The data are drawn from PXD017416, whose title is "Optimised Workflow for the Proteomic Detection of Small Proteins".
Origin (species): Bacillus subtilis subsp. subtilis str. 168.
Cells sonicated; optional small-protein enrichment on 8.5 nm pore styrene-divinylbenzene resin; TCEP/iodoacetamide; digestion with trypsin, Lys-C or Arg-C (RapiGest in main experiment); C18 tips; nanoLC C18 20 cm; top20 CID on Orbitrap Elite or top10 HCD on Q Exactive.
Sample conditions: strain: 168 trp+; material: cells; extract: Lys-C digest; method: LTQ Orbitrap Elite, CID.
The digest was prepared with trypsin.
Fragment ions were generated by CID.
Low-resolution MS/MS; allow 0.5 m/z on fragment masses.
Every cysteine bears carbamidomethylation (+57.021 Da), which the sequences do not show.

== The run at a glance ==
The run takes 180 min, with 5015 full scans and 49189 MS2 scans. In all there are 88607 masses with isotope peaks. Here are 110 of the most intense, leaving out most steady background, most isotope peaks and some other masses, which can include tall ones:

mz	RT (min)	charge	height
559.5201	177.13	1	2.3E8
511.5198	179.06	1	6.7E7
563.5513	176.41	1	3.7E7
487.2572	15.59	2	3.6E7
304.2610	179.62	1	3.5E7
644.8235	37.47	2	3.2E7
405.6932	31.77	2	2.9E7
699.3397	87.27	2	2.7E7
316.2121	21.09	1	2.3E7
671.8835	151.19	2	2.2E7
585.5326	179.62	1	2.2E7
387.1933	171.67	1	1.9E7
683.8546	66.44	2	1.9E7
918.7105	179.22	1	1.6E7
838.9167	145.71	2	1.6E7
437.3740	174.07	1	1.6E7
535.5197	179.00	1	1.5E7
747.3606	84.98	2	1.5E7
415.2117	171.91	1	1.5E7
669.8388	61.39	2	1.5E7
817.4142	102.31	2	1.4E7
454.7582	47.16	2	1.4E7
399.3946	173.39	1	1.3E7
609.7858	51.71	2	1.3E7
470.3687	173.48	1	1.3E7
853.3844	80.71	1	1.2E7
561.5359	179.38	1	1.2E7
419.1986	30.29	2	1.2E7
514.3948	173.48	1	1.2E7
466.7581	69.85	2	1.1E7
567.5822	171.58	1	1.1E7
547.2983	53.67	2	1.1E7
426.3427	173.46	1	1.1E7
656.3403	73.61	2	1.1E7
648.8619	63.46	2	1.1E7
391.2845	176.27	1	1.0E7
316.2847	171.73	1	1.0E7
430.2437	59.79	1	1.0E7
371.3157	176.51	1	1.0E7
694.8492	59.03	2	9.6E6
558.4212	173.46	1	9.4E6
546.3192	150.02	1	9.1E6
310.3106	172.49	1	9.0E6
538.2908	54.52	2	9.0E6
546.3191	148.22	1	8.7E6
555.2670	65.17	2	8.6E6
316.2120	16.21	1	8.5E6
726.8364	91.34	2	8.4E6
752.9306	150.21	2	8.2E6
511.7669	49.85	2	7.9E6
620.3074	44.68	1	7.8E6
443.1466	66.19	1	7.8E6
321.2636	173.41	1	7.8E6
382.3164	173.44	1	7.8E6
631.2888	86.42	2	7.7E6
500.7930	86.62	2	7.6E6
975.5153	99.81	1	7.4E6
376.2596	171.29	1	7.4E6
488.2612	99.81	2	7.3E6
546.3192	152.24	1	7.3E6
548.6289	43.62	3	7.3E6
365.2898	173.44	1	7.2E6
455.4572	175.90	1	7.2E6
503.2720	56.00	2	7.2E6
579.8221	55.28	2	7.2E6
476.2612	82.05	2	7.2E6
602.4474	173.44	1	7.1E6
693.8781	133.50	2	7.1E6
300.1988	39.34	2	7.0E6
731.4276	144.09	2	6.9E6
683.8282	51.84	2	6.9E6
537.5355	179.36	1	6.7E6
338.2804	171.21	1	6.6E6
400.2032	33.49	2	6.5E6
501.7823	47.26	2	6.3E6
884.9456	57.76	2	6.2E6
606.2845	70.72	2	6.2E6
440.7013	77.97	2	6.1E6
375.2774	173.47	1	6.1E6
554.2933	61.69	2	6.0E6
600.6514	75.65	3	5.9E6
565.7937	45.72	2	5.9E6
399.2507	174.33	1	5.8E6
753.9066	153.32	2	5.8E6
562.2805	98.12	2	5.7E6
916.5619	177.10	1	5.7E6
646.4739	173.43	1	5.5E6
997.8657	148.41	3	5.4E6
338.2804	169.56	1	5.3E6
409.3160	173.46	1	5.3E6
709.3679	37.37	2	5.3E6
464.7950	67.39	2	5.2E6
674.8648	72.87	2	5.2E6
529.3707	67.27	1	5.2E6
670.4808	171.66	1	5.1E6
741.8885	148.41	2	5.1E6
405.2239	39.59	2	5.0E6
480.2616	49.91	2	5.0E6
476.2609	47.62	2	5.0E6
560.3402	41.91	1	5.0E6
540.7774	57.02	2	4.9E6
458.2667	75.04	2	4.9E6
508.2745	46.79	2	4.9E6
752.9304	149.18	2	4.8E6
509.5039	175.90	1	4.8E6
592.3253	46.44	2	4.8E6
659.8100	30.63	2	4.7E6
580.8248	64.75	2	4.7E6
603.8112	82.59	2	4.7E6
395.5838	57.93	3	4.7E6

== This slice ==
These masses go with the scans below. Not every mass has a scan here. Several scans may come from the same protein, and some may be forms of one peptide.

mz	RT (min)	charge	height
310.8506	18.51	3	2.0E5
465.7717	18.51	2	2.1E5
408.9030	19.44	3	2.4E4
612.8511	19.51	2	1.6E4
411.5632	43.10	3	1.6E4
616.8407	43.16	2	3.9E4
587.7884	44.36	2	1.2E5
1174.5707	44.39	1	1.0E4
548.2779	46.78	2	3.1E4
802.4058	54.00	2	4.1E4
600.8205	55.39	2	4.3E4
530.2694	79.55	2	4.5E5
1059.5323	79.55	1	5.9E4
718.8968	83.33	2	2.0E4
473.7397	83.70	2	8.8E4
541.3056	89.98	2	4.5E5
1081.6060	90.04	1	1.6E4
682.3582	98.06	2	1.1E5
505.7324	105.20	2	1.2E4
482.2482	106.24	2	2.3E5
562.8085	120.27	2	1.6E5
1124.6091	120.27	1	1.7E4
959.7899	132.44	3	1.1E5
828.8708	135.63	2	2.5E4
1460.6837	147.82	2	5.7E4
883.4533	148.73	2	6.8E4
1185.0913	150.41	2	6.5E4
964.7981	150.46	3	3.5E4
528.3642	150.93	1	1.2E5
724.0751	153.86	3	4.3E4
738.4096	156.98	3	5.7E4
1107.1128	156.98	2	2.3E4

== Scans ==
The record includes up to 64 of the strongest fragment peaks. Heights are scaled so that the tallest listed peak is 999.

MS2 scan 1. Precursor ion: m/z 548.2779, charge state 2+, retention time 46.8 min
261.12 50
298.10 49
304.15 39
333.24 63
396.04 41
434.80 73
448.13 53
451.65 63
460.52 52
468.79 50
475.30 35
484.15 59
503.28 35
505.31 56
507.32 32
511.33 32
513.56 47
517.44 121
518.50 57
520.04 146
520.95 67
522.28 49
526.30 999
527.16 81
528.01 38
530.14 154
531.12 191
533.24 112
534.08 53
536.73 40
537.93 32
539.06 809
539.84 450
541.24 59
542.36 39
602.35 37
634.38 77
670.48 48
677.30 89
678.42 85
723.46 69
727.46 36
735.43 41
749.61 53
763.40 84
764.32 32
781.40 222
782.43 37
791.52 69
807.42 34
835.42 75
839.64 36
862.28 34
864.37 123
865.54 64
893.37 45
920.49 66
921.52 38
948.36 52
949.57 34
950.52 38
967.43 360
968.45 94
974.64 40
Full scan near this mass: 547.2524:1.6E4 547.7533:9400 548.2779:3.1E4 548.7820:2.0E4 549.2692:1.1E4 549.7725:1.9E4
Assigned peaks: 333.24 is y3 +VSK | 634.38 is y6 +GED | 781.40 is y7 +F | 967.43 is y8 +W | 763.40 is b6 | 950.52 is y8-NH3 | 298.10 is b2-NH3 | 539.06 is p-H2O²⁺ | 782.43 is y7 13C | 968.45 is y8 13C
Leading candidate: KWFGEDVSK
Posterior probability: 0.99

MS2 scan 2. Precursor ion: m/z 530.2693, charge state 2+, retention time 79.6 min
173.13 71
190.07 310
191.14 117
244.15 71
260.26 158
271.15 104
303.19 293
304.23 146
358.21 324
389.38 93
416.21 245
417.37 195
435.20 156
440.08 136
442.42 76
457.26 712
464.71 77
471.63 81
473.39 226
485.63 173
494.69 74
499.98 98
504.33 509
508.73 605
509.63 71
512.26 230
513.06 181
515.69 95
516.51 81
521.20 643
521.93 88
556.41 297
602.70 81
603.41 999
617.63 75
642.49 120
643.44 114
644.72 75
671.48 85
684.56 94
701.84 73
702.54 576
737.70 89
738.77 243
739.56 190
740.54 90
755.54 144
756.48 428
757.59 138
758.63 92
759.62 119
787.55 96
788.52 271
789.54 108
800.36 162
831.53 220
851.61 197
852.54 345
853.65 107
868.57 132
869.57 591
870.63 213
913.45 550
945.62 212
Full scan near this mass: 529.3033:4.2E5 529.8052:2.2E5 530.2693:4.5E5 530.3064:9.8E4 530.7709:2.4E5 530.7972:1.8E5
Assigned peaks: 260.26 is y2 +LK | 389.38 is y3 +E | 603.41 is y5 +DV | 702.54 is y6 +V | 945.62 is y8 +EN | 473.39 is y8²⁺ | 244.15 is b2 +NE | 358.21 is b3 +N | 457.26 is b4 +V | 671.48 is b6 +DV | 800.36 is b7 +E | 913.45 is b8 +L | 521.20 is p-H2O²⁺
Leading candidate: NENVDVELK
Posterior probability: 0.95

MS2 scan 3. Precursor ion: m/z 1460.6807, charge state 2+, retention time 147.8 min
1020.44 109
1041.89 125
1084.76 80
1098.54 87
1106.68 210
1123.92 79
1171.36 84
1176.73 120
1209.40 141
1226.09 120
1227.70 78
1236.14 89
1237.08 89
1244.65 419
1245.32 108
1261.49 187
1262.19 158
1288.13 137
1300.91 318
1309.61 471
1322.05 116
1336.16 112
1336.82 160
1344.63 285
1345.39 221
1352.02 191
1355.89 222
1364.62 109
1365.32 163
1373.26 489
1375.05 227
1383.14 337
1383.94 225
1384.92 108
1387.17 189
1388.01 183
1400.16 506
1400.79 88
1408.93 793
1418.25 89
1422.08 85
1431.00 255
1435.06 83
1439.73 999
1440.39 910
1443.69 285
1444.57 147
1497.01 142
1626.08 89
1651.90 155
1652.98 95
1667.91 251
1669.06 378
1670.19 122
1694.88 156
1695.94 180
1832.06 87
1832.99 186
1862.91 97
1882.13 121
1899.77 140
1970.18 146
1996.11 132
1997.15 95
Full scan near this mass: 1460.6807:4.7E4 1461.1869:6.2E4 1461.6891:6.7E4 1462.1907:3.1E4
Assigned peaks: 1694.88 is y16 | 1667.91 is b14 | 1364.62 is b11-H2O | 1695.94 is y16 13C
Leading candidate: (+43.01)-IQDAVLNEYHRLGDTEALEFEEAGAS
Posterior probability: 0.35

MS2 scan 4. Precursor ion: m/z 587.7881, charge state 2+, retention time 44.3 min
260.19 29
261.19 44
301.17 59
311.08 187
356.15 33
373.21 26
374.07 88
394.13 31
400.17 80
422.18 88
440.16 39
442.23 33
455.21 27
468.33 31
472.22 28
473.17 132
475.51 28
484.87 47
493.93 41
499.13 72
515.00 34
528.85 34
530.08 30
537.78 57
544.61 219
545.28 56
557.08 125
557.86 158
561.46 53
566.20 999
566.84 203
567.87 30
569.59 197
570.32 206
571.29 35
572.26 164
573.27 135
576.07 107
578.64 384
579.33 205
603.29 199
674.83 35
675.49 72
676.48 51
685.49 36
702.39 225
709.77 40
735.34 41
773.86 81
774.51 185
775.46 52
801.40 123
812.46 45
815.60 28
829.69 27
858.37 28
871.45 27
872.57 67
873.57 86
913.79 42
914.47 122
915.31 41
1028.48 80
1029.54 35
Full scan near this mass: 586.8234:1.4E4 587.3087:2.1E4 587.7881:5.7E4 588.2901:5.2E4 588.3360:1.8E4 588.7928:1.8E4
Assigned peaks: 261.19 is y2 +NK | 603.29 is y5 +DQV | 702.39 is y6 +V | 801.40 is y7 +V | 537.78 is y10²⁺ +SGE | 374.07 is b4 | 473.17 is b5 +V | 572.26 is b6 +V | 914.47 is b9 +DQV | 1028.48 is b10 +N | 356.15 is b4-H2O | 455.21 is b5-H2O | 578.64 is p-H2O²⁺ | 915.31 is b9 13C | 1029.54 is b10 13C
Leading candidate: (+43.01)-GSGEVVDQVNK
Posterior probability: 0.90

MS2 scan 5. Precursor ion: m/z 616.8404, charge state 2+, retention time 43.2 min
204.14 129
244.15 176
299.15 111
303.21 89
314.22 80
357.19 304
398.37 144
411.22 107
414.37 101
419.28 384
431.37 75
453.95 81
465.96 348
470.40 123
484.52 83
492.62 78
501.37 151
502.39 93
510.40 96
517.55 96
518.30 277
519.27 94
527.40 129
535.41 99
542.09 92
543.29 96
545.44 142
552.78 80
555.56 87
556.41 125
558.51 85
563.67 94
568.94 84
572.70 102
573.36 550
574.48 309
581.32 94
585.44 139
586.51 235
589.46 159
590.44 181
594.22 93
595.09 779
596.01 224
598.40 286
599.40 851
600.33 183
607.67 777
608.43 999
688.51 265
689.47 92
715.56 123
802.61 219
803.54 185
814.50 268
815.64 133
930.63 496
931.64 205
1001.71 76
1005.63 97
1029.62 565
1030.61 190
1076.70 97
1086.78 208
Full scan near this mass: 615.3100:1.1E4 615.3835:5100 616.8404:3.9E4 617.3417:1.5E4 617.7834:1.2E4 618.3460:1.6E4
Assigned peaks: 204.14 is y2 +GK | 303.21 is y3 +V | 431.37 is y4 +Q | 545.44 is y5 +N | 715.56 is y7 +VA | 814.50 is y8 +V | 1076.70 is y10 +FD | 419.28 is b3 +RFD | 518.30 is b4 +V | 688.51 is b6 +VA | 802.61 is b7 +N | 930.63 is b8 +Q | 1029.62 is b9 +V | 1086.78 is b10 +G | 414.37 is y4-NH3 | 501.37 is b4-NH3 | 1001.71 is a9 | 599.40 is b5-H2O or y6-NH3 | 607.67 is p-H2O²⁺ | 519.27 is b4 13C | 689.47 is b6 13C | 815.64 is y8 13C | 931.64 is b8 13C | 1030.61 is b9 13C
Leading candidate: RFDVVANQVGK
Posterior probability: 0.99

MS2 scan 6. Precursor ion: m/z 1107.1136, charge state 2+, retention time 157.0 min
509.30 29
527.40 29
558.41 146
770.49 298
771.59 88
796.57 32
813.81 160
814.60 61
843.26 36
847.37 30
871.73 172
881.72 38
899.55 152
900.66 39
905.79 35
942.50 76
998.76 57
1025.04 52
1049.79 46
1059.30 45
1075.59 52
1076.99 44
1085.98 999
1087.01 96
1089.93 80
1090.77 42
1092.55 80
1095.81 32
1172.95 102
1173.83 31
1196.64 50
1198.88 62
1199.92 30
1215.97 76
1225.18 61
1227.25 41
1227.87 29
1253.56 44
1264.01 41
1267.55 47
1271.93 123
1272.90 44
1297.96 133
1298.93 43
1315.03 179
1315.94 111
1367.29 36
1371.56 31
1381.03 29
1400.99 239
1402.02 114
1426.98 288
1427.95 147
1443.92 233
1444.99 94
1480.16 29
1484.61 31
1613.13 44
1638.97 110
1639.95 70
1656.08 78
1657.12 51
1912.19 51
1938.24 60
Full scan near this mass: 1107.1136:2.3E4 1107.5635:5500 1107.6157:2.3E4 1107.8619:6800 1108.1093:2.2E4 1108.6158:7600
Assigned peaks: 558.41 is y5 | 770.49 is y7 +PD | 899.55 is y8 +E | 998.76 is y9 +V | 1381.03 is y12 +RIL | 1480.16 is y13 +V | 871.73 is y15²⁺ +DF | 1215.97 is b10 | 1315.03 is b11 +V | 1443.92 is b12 +E | 1656.08 is b14 +PD | 881.72 is y8-H2O | 1938.24 is y17-H2O | 1198.88 is b10-NH3 | 1297.96 is b11-NH3 | 1426.98 is b12-NH3 | 1638.97 is b14-NH3 | 771.59 is y7 13C | 900.66 is y8 13C | 1199.92 is b10-NH3 13C | 1298.93 is b11-NH3 13C | 1315.94 is b11 13C | 1427.95 is b12-NH3 13C | 1444.99 is b12 13C | 1639.95 is b14-NH3 13C | 1657.12 is b14 13C
Leading candidate: (+43.01)-LTVDDFVRILVEPDNALLK
Posterior probability: 0.85

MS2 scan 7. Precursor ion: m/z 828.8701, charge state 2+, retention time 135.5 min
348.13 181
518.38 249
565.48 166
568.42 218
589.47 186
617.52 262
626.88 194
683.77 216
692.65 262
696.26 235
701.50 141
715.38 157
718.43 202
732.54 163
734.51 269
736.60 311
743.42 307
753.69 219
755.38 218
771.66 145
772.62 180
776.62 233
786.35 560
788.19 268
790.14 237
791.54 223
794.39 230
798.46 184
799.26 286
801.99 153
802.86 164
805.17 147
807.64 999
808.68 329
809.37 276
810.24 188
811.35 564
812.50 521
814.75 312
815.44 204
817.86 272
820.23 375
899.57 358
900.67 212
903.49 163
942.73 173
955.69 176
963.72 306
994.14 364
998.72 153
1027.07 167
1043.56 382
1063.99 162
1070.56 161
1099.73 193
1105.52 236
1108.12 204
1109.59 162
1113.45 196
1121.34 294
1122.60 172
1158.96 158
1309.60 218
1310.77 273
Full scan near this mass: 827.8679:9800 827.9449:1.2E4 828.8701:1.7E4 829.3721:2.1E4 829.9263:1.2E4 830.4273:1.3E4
Assigned peaks: 348.13 is y3 +NSK | 518.38 is y5 +GL | 589.47 is y6 +A | 736.60 is y7 +F | 692.65 is y12²⁺ | 1309.60 is b11 | 718.43 is y7-H2O | 903.49 is b7-H2O | 820.23 is p-H2O²⁺
Leading candidate: (+43.01)-ETQWDSMFAGLNSK
Posterior probability: 0.35

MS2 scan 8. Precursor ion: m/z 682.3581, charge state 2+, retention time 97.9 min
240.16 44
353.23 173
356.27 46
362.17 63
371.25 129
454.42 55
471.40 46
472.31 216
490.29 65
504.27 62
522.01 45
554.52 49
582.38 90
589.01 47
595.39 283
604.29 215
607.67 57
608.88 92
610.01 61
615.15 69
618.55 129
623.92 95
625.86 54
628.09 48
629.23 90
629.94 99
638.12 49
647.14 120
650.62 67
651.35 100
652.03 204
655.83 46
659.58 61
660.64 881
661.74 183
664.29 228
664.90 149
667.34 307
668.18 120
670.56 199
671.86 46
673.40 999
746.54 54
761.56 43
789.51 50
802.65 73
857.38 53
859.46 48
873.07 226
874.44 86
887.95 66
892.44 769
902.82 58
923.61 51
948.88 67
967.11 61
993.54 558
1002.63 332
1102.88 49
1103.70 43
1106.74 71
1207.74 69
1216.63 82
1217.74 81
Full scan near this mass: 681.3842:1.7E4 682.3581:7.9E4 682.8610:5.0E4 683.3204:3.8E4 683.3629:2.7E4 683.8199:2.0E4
Assigned peaks: 504.27 is y4 | 667.34 is y5 +Y | 892.44 is y7 +PQ | 993.54 is y8 +T | 1207.74 is y10 +TI | 604.29 is y10²⁺ | 371.25 is b3 +(+43.01)-ITI | 472.31 is b4 +T | 874.44 is y7-H2O | 595.39 is y10-H2O²⁺ | 240.16 is b2-H2O | 353.23 is b3-H2O | 454.42 is b4-H2O | 673.40 is p-H2O²⁺ | 668.18 is y5 13C
Leading candidate: (+43.01)-ITITPQYVEEK
Posterior probability: 0.85

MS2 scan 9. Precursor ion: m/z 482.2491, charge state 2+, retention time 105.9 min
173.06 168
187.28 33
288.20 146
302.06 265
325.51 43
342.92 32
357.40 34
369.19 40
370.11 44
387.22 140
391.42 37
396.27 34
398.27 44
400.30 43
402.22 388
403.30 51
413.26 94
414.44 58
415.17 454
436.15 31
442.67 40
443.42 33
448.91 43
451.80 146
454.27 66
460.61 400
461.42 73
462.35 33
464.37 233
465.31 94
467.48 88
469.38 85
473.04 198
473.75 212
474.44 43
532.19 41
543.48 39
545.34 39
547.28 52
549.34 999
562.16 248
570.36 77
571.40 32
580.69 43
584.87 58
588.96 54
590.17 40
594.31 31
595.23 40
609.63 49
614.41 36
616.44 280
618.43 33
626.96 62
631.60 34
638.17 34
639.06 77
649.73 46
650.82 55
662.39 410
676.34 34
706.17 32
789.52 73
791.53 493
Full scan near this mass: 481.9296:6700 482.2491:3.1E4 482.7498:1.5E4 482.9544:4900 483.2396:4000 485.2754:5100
Assigned peaks: 288.20 is y2 +LR | 402.22 is y3 +N | 549.34 is y4 +F | 662.39 is y5 +L | 791.53 is y6 +E | 173.06 is b1 +(+43.01)-E | 302.06 is b2 +E | 415.17 is b3 +L | 562.16 is b4 +F | 676.34 is b5 +N | 387.22 is a3 | 473.04 is p-H2O²⁺ | 403.30 is y3 13C
Leading candidate: (+43.01)-EELFNLR
Posterior probability: 0.90

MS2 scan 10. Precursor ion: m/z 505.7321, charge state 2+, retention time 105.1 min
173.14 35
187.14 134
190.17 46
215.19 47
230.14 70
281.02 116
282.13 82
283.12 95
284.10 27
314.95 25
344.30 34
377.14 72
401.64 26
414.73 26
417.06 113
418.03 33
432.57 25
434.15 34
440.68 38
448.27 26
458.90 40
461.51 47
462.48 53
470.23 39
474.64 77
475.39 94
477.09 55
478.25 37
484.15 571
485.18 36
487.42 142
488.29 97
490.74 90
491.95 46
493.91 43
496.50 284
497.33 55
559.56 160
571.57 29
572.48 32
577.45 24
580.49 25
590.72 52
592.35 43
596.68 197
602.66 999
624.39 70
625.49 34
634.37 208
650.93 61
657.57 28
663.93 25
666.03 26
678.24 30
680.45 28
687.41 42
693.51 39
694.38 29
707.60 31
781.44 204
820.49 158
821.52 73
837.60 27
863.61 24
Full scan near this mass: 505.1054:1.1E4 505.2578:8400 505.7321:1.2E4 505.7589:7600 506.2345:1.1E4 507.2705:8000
Relative to scan 1, this peptide measures about 85.09 Da lighter. Shared peaks include scan 1's y6 and y7. Shifted by that mass: that scan's b6 to 678.24 (b5 here).
Assigned peaks: 448.27 is y4 | 577.45 is y5 +E | 634.37 is y6 +G | 781.44 is y7 +F | 230.14 is b1 +(+43.01)-W | 377.14 is b2 +F | 434.15 is b3 +G | 678.24 is b5 +ED
Leading candidate: (+43.01)-WFGEDVSK
Posterior probability: 0.90

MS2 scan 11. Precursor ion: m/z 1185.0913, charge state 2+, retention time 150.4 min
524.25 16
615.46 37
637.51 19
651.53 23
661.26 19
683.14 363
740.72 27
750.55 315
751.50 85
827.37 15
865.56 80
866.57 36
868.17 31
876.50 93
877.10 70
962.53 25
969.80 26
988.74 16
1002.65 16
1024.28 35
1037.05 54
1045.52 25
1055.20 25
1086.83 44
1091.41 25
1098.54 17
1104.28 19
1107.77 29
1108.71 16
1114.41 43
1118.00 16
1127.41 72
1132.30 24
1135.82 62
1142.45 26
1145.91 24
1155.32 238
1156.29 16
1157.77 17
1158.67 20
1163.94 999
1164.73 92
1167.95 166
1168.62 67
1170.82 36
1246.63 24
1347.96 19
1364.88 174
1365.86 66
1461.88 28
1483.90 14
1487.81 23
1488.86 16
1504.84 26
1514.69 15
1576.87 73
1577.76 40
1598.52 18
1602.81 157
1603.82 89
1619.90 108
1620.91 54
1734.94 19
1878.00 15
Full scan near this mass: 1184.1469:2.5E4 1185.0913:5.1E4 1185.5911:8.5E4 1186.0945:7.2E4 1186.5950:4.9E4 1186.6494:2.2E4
Assigned peaks: 637.51 is y5 | 750.55 is y6 +I | 865.56 is y7 +D | 1107.77 is y9 +LE | 1364.88 is y11 +TR | 683.14 is y11²⁺ | 740.72 is y12²⁺ +D | 876.50 is y15²⁺ +GTN | 969.80 is y17²⁺ +GE | 1504.84 is b14 | 1619.90 is b15 +D | 1246.63 is y10-NH3 | 1461.88 is y12-H2O | 1576.87 is y13-NH3 | 1487.81 is b14-NH3 | 1602.81 is b15-NH3 | 751.50 is y6 13C | 866.57 is y7 13C | 1108.71 is y9 13C | 1365.86 is y11 13C | 1488.86 is b14-NH3 13C | 1577.76 is y13-NH3 13C | 1603.82 is b15-NH3 13C | 1620.91 is b15 13C
Leading candidate: (+43.01)-FAAVGEGTNDTRLEDIISRYV
Posterior probability: 0.75

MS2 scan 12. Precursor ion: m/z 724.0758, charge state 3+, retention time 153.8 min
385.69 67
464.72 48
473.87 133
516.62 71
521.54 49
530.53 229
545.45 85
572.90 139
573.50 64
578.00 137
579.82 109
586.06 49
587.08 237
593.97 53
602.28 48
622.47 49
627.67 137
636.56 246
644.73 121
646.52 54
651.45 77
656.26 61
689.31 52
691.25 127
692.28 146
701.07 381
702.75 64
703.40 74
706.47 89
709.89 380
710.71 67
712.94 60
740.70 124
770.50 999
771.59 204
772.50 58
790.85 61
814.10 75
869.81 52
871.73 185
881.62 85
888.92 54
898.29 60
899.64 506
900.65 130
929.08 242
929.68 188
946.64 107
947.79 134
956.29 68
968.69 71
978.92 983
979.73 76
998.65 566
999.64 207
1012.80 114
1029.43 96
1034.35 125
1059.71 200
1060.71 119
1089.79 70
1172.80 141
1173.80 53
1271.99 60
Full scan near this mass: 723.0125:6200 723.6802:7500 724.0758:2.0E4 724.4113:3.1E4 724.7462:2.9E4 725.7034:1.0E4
Relative to scan 6, this peptide measures about 43.01 Da lighter. Shared peaks include that scan's y7, y9 and y15²⁺. Moved by the same mass: scan 6's b10 to 1172.80.
Assigned peaks: 770.50 is y7 | 998.65 is y9 +VE | 691.25 is y12²⁺ +RIL | 814.10 is y14²⁺ +FV | 871.73 is y15²⁺ +D | 929.08 is y16²⁺ +D | 978.92 is y17²⁺ +V | 1029.43 is y18²⁺ +T | 946.64 is b8 | 473.87 is b8²⁺ | 1059.71 is b9 +I | 530.53 is b9²⁺ | 1172.80 is b10 +L | 587.08 is b10²⁺ | 636.56 is b11²⁺ +V | 701.07 is b12²⁺ +E | 956.29 is b17²⁺ | 1012.80 is b18²⁺ +L | 881.62 is y8-H2O | 578.00 is b10-H2O²⁺ | 627.67 is b11-H2O²⁺ | 740.70 is y13²⁺ or b13-H2O²⁺ | 899.64 is y8 or b16²⁺ | 771.59 is y7 13C | 999.64 is y9 13C | 1060.71 is b9 13C | 1173.80 is b10 13C
Leading candidate: LTVDDFVRILVEPDNALLK
Posterior probability: 0.99

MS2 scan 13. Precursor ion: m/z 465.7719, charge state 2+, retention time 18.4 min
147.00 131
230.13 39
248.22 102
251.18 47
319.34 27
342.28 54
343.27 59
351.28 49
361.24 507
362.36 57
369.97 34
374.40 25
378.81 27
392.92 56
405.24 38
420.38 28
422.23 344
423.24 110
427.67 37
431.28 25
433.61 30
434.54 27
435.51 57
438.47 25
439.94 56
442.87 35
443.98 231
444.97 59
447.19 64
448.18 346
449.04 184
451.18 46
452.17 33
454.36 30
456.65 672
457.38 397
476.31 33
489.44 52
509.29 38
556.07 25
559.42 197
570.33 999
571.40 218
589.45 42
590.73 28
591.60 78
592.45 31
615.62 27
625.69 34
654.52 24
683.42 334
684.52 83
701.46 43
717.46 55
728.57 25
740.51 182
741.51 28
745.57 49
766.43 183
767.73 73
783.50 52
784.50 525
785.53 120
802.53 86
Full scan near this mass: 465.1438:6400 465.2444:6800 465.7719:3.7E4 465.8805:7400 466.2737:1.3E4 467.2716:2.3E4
Assigned peaks: 147.00 is y1 +K | 248.22 is y2 +T | 361.24 is y3 +L | 476.31 is y4 +D | 589.45 is y5 +I | 745.57 is y6 +R | 342.28 is b3 +GQR | 570.33 is b5 +ID | 683.42 is b6 +L | 784.50 is b7 +T | 343.27 is y3-H2O | 766.43 is b7-H2O | 456.65 is p-H2O²⁺ | 362.36 is y3 13C | 684.52 is b6 13C | 785.53 is b7 13C
Leading candidate: GQRIDLTK
Posterior probability: 0.99

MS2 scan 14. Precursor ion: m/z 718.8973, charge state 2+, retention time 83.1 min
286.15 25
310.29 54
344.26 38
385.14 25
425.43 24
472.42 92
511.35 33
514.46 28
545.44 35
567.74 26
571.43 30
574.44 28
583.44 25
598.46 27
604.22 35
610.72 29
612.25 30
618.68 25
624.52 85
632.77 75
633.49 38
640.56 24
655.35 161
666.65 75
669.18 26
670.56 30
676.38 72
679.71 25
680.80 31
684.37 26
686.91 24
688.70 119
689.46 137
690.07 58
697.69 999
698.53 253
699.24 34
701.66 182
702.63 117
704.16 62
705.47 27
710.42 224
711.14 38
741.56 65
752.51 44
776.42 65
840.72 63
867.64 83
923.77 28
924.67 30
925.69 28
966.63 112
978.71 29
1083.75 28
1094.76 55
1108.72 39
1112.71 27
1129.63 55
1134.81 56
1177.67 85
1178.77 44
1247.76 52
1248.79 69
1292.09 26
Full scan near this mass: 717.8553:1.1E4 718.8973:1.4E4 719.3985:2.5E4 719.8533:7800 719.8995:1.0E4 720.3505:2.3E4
Assigned peaks: no assignments
Leading candidate: none found

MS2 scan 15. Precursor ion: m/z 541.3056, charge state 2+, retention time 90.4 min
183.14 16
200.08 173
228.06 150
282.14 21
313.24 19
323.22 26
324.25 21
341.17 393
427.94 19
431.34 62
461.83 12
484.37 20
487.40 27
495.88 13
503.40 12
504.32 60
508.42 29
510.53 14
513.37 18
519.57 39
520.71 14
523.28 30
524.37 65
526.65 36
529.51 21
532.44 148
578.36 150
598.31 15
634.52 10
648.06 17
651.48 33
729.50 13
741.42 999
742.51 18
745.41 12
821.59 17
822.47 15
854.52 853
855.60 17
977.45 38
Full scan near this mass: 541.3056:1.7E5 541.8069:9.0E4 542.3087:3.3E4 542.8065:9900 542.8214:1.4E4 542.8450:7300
Assigned peaks: 431.34 is y4 | 578.36 is y5 +F | 741.42 is y6 +Y | 854.52 is y7 +I | 228.06 is b2 +NL | 341.17 is b3 +I | 504.32 is b4 +Y | 651.48 is b5 +F | 323.22 is b3-H2O | 487.40 is b4-NH3 | 200.08 is a2 | 532.44 is p-H2O²⁺ | 742.51 is y6 13C | 855.60 is y7 13C
Leading candidate: NLIYFGNLK
Posterior probability: 0.99

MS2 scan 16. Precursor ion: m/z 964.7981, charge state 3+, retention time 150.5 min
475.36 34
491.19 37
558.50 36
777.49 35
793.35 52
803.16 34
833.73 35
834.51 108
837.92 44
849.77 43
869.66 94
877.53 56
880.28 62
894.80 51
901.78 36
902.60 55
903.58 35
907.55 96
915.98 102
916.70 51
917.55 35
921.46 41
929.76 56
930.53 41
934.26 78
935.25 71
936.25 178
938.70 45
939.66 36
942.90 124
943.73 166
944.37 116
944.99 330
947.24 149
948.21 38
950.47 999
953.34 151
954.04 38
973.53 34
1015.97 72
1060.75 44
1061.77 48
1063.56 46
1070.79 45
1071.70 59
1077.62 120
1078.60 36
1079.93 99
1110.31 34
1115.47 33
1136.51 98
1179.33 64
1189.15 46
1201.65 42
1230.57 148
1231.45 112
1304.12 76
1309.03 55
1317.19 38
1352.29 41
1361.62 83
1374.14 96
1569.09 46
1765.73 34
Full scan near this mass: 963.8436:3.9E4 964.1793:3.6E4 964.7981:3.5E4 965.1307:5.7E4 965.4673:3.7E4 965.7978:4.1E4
Assigned peaks: 1115.47 is y9 | 558.50 is y9²⁺ | 1230.57 is y10 +D | 849.77 is y14²⁺ | 1079.93 is y18²⁺ | 1136.51 is y19²⁺ +I | 1201.65 is y20²⁺ +M | 869.66 is y22³⁺ +FG | 1361.62 is y23²⁺ +D | 491.19 is b4 | 953.34 is b16²⁺ | 1317.19 is b22²⁺ | 1374.14 is b23²⁺ +L | 950.47 is y16-NH3²⁺ | 944.37 is b16-H2O²⁺ | 1231.45 is y10 13C
Leading candidate: (+43.01)-QDFGMIQNAFIRVVDQSNHEEMLK
Posterior probability: 0.85

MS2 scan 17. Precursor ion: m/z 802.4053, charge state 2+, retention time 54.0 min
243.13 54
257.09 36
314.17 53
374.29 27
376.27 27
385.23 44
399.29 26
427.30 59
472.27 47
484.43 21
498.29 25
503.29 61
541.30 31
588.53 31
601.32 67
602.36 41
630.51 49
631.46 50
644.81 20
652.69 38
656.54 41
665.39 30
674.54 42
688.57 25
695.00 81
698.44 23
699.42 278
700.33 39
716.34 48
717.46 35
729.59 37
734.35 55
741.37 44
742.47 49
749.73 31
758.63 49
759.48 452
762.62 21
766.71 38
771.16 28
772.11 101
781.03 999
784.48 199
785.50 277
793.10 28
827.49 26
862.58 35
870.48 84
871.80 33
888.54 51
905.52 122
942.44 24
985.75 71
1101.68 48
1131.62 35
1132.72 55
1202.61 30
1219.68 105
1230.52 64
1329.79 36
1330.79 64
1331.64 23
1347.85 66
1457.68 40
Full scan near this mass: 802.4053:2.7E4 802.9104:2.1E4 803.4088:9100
Assigned peaks: no assignments
Leading candidate: not identified

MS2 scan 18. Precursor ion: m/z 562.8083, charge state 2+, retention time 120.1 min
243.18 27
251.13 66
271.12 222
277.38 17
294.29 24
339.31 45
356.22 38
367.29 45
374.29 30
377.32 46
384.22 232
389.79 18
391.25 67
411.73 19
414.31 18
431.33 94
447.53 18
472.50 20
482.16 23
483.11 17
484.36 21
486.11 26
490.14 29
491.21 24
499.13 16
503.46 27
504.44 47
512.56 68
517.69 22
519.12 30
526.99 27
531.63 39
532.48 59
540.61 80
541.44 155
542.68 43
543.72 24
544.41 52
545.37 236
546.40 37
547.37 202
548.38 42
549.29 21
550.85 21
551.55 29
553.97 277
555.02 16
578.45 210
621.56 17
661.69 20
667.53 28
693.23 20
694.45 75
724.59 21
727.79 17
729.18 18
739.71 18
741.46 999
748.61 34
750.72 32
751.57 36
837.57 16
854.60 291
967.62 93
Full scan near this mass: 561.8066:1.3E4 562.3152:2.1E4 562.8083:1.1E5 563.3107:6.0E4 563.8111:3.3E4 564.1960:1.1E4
Compared with scan 15, this peptide measures about 43.01 Da heavier. Shared peaks include scan 15's y4, y5, y6 and y7. Shifted by that mass: scan 15's b2 to 271.12, b3 to 384.22, b4 to 547.37, b5 to 694.45.
Assigned peaks: 374.29 is y3 +NLK | 431.33 is y4 +G | 578.45 is y5 +F | 741.46 is y6 +Y | 854.60 is y7 +I | 967.62 is y8 +L | 484.36 is y8²⁺ | 271.12 is b2 +(+43.01)-NL | 384.22 is b3 +I | 547.37 is b4 +Y | 694.45 is b5 +F | 751.57 is b6 +G | 367.29 is b3-NH3 | 553.97 is p-H2O²⁺ | 548.38 is b4 13C
Leading candidate: (+43.01)-NLIYFGNLK
Posterior probability: 0.90

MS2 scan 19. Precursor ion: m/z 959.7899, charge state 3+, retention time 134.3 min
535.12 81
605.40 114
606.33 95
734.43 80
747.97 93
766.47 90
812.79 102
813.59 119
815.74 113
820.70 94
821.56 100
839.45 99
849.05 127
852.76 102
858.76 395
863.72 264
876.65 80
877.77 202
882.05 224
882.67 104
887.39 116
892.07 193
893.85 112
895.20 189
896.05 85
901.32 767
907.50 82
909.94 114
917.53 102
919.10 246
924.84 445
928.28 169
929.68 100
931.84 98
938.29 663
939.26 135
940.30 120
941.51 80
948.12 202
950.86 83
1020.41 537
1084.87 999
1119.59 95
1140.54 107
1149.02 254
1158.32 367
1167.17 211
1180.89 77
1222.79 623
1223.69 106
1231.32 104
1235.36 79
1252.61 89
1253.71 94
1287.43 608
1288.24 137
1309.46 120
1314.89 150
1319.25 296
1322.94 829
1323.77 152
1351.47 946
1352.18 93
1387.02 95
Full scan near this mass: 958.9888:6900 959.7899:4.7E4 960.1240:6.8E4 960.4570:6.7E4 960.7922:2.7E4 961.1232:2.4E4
Assigned peaks: 839.45 is y8 | 1253.71 is y12 | 1119.59 is y20²⁺ | 812.79 is b14²⁺ | 863.72 is b15²⁺ +T | 928.28 is b16²⁺ +E | 1020.41 is b18²⁺ +AL | 1084.87 is b19²⁺ +E | 1158.32 is b20²⁺ +F | 1222.79 is b21²⁺ +E | 1287.43 is b22²⁺ +E | 858.76 is b22³⁺ | 1322.94 is b23²⁺ +A | 1351.47 is b24²⁺ +G | 901.32 is b24³⁺ | 1387.02 is b25²⁺ +A | 924.84 is b25³⁺ | 1235.36 is y12-H2O
Leading candidate: IQDAVLNEYHRLGDTEALEFEEAGAS
Posterior probability: 0.90

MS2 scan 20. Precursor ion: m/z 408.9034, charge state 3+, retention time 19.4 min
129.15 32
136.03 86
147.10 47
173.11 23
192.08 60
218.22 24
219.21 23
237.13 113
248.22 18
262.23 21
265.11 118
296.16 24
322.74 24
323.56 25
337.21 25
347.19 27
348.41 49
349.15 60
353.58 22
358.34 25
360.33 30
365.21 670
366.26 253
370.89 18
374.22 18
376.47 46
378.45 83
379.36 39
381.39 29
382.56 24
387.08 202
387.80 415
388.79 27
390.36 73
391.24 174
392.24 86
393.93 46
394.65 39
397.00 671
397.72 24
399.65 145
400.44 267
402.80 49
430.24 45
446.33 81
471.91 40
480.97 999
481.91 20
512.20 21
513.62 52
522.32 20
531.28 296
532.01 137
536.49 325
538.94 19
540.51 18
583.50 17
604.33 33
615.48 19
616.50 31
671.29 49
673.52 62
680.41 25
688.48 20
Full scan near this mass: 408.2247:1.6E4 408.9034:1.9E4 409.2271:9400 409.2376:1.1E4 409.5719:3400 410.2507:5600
Assigned peaks: 147.10 is y1 +K | 347.19 is y3 +VT | 446.33 is y4 +V | 616.50 is y6 +AV | 387.08 is y7²⁺ +R | 480.97 is y9²⁺ +TS | 265.11 is b2 +YT | 680.41 is b6 | 237.13 is a2 | 136.03 is Imm-Y
Leading candidate: YTTSRAVVVTK
Posterior probability: 0.99

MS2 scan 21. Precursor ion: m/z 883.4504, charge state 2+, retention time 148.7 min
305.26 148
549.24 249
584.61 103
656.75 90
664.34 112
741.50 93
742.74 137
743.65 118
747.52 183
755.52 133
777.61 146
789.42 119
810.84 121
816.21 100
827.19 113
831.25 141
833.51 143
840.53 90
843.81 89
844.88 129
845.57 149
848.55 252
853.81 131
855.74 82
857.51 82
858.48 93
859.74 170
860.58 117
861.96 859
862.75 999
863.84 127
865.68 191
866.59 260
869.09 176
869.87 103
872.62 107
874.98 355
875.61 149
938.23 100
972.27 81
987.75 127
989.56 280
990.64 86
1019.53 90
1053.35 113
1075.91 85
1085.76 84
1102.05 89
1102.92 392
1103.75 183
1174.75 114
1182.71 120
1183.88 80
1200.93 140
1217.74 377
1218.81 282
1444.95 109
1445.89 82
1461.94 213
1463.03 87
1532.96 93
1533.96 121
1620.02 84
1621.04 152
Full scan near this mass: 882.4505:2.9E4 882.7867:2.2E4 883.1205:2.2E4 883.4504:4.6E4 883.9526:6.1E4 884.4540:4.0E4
Assigned peaks: 305.26 is y3 +ASK | 549.24 is y5 +ED | 664.34 is y6 +D | 777.61 is y7 +L | 1019.53 is y9 +EL | 1182.71 is y10 +Y | 584.61 is b5 | 747.52 is b6 +Y | 989.56 is b8 +EL | 1102.92 is b9 +L | 1217.74 is b10 +D | 1461.94 is b12 +ED | 1532.96 is b13 +A | 1620.02 is b14 +S | 872.62 is y8-H2O | 858.48 is b7-H2O | 1085.76 is b9-NH3 | 990.64 is b8 13C | 1103.75 is b9 13C | 1183.88 is y10 13C | 1218.81 is b10 13C | 1463.03 is b12 13C
Leading candidate: (+43.01)-AISRIYELLDEDASK
Posterior probability: 0.80

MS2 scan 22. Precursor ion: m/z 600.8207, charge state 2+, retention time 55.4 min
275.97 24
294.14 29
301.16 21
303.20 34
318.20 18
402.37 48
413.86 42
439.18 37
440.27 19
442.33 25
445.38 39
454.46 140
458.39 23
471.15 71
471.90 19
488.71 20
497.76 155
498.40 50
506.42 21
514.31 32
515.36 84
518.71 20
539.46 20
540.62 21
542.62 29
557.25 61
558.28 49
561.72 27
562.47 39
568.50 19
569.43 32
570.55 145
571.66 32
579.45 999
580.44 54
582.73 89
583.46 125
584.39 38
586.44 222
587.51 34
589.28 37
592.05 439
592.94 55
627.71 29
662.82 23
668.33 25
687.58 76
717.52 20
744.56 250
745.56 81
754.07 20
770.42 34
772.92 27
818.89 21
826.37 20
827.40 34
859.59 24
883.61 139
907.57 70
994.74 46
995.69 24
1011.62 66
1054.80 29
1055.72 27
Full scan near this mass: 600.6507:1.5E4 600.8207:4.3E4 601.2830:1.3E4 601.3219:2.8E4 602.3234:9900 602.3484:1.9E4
Assigned peaks: 303.20 is y2 +RK | 402.37 is y3 +V | 515.36 is y4 +I | 586.44 is y5 +A | 687.58 is y6 +T | 744.56 is y7 +G | 907.57 is y8 +Y | 454.46 is y8²⁺ | 994.74 is y9 +S | 497.76 is y9²⁺ | 294.14 is b2 +(+43.01)-YS | 514.31 is b4 +YG | 568.50 is y5-H2O | 569.43 is y5-NH3 | 439.18 is b3-H2O | 668.33 is b6-H2O | 592.05 is p-H2O²⁺ | 587.51 is y5 13C | 745.56 is y7 13C | 995.69 is y9 13C
Leading candidate: (+43.01)-YSYGTAIVRK
Posterior probability: 0.85

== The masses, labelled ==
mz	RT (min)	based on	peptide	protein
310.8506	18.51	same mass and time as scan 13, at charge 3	GQRIDLTK	yceC (or a close relative)
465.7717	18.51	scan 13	GQRIDLTK	yceC (or a close relative)
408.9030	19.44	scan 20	YTTSRAVVVTK	tcyA
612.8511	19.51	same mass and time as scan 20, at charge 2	YTTSRAVVVTK	tcyA
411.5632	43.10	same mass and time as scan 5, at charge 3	RFDVVANQVGK	tcyA
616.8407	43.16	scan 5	RFDVVANQVGK	tcyA
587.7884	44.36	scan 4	(+43.01)-GSGEVVDQVNK	tcyA
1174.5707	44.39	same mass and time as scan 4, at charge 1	(+43.01)-GSGEVVDQVNK	tcyA
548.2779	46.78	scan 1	KWFGEDVSK	tcyA
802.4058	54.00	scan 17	unassigned	-
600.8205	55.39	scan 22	(+43.01)-YSYGTAIVRK	yckB
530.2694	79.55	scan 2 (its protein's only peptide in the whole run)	NENVDVELK	Uncharacterized protein (A0A1J0AKZ1) (rests on one peptide)
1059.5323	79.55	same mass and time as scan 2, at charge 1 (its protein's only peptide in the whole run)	NENVDVELK	Uncharacterized protein (A0A1J0AKZ1) (rests on one peptide)
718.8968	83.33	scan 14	unassigned	-
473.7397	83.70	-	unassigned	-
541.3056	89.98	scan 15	NLIYFGNLK	yceC
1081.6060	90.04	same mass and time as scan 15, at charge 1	NLIYFGNLK	yceC
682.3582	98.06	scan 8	(+43.01)-ITITPQYVEEK	clpY
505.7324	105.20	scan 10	(+43.01)-WFGEDVSK	tcyA
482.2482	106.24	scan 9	(+43.01)-EELFNLR	rpmC
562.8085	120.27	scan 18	(+43.01)-NLIYFGNLK	yceC
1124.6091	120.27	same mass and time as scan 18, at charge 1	(+43.01)-NLIYFGNLK	yceC
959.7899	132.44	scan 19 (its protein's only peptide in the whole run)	IQDAVLNEYHRLGDTEALEFEEAGAS	spoVG (rests on one peptide)
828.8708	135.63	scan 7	(+43.01)-ETQWDSMFAGLNSK (only a guess)	tcyA, if the peptide is right
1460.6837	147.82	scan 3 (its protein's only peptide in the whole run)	(+43.01)-IQDAVLNEYHRLGDTEALEFEEAGAS (only a guess)	spoVG, if the peptide is right (rests on one peptide)
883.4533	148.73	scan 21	(+43.01)-AISRIYELLDEDASK (uncertain)	degV, if the peptide is right
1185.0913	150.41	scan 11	(+43.01)-FAAVGEGTNDTRLEDIISRYV (uncertain)	yceC, if the peptide is right
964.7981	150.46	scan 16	(+43.01)-QDFGMIQNAFIRVVDQSNHEEMLK	yceC
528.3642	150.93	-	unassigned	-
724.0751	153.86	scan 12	LTVDDFVRILVEPDNALLK	clpY
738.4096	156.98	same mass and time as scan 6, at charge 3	(+43.01)-LTVDDFVRILVEPDNALLK	clpY
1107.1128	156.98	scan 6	(+43.01)-LTVDDFVRILVEPDNALLK	clpY

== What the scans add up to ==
- Scans 1, 4, 5, 10 and 20: 5 peptides of L-cystine-binding protein TcyA (tcyA, P42199). These scans cover residues 105-115, 128-138, 233-243 and 260-268 of its 268 residues. Scan 7 may belong here too.
- Scans 6, 8 and 12: 2 peptides of ATP-dependent protease ATPase subunit ClpY (clpY, P39778). These scans cover residues 359-377 and 442-452 of its 467 residues.
- Scans 13, 15, 16 and 18: 3 peptides of Stress response protein SCP2 (yceC, P81100). These scans cover residues 8-15, 69-77 and 129-152 of its 199 residues. 1 of the peptides could also come from a close relative. Scan 11 may belong here too.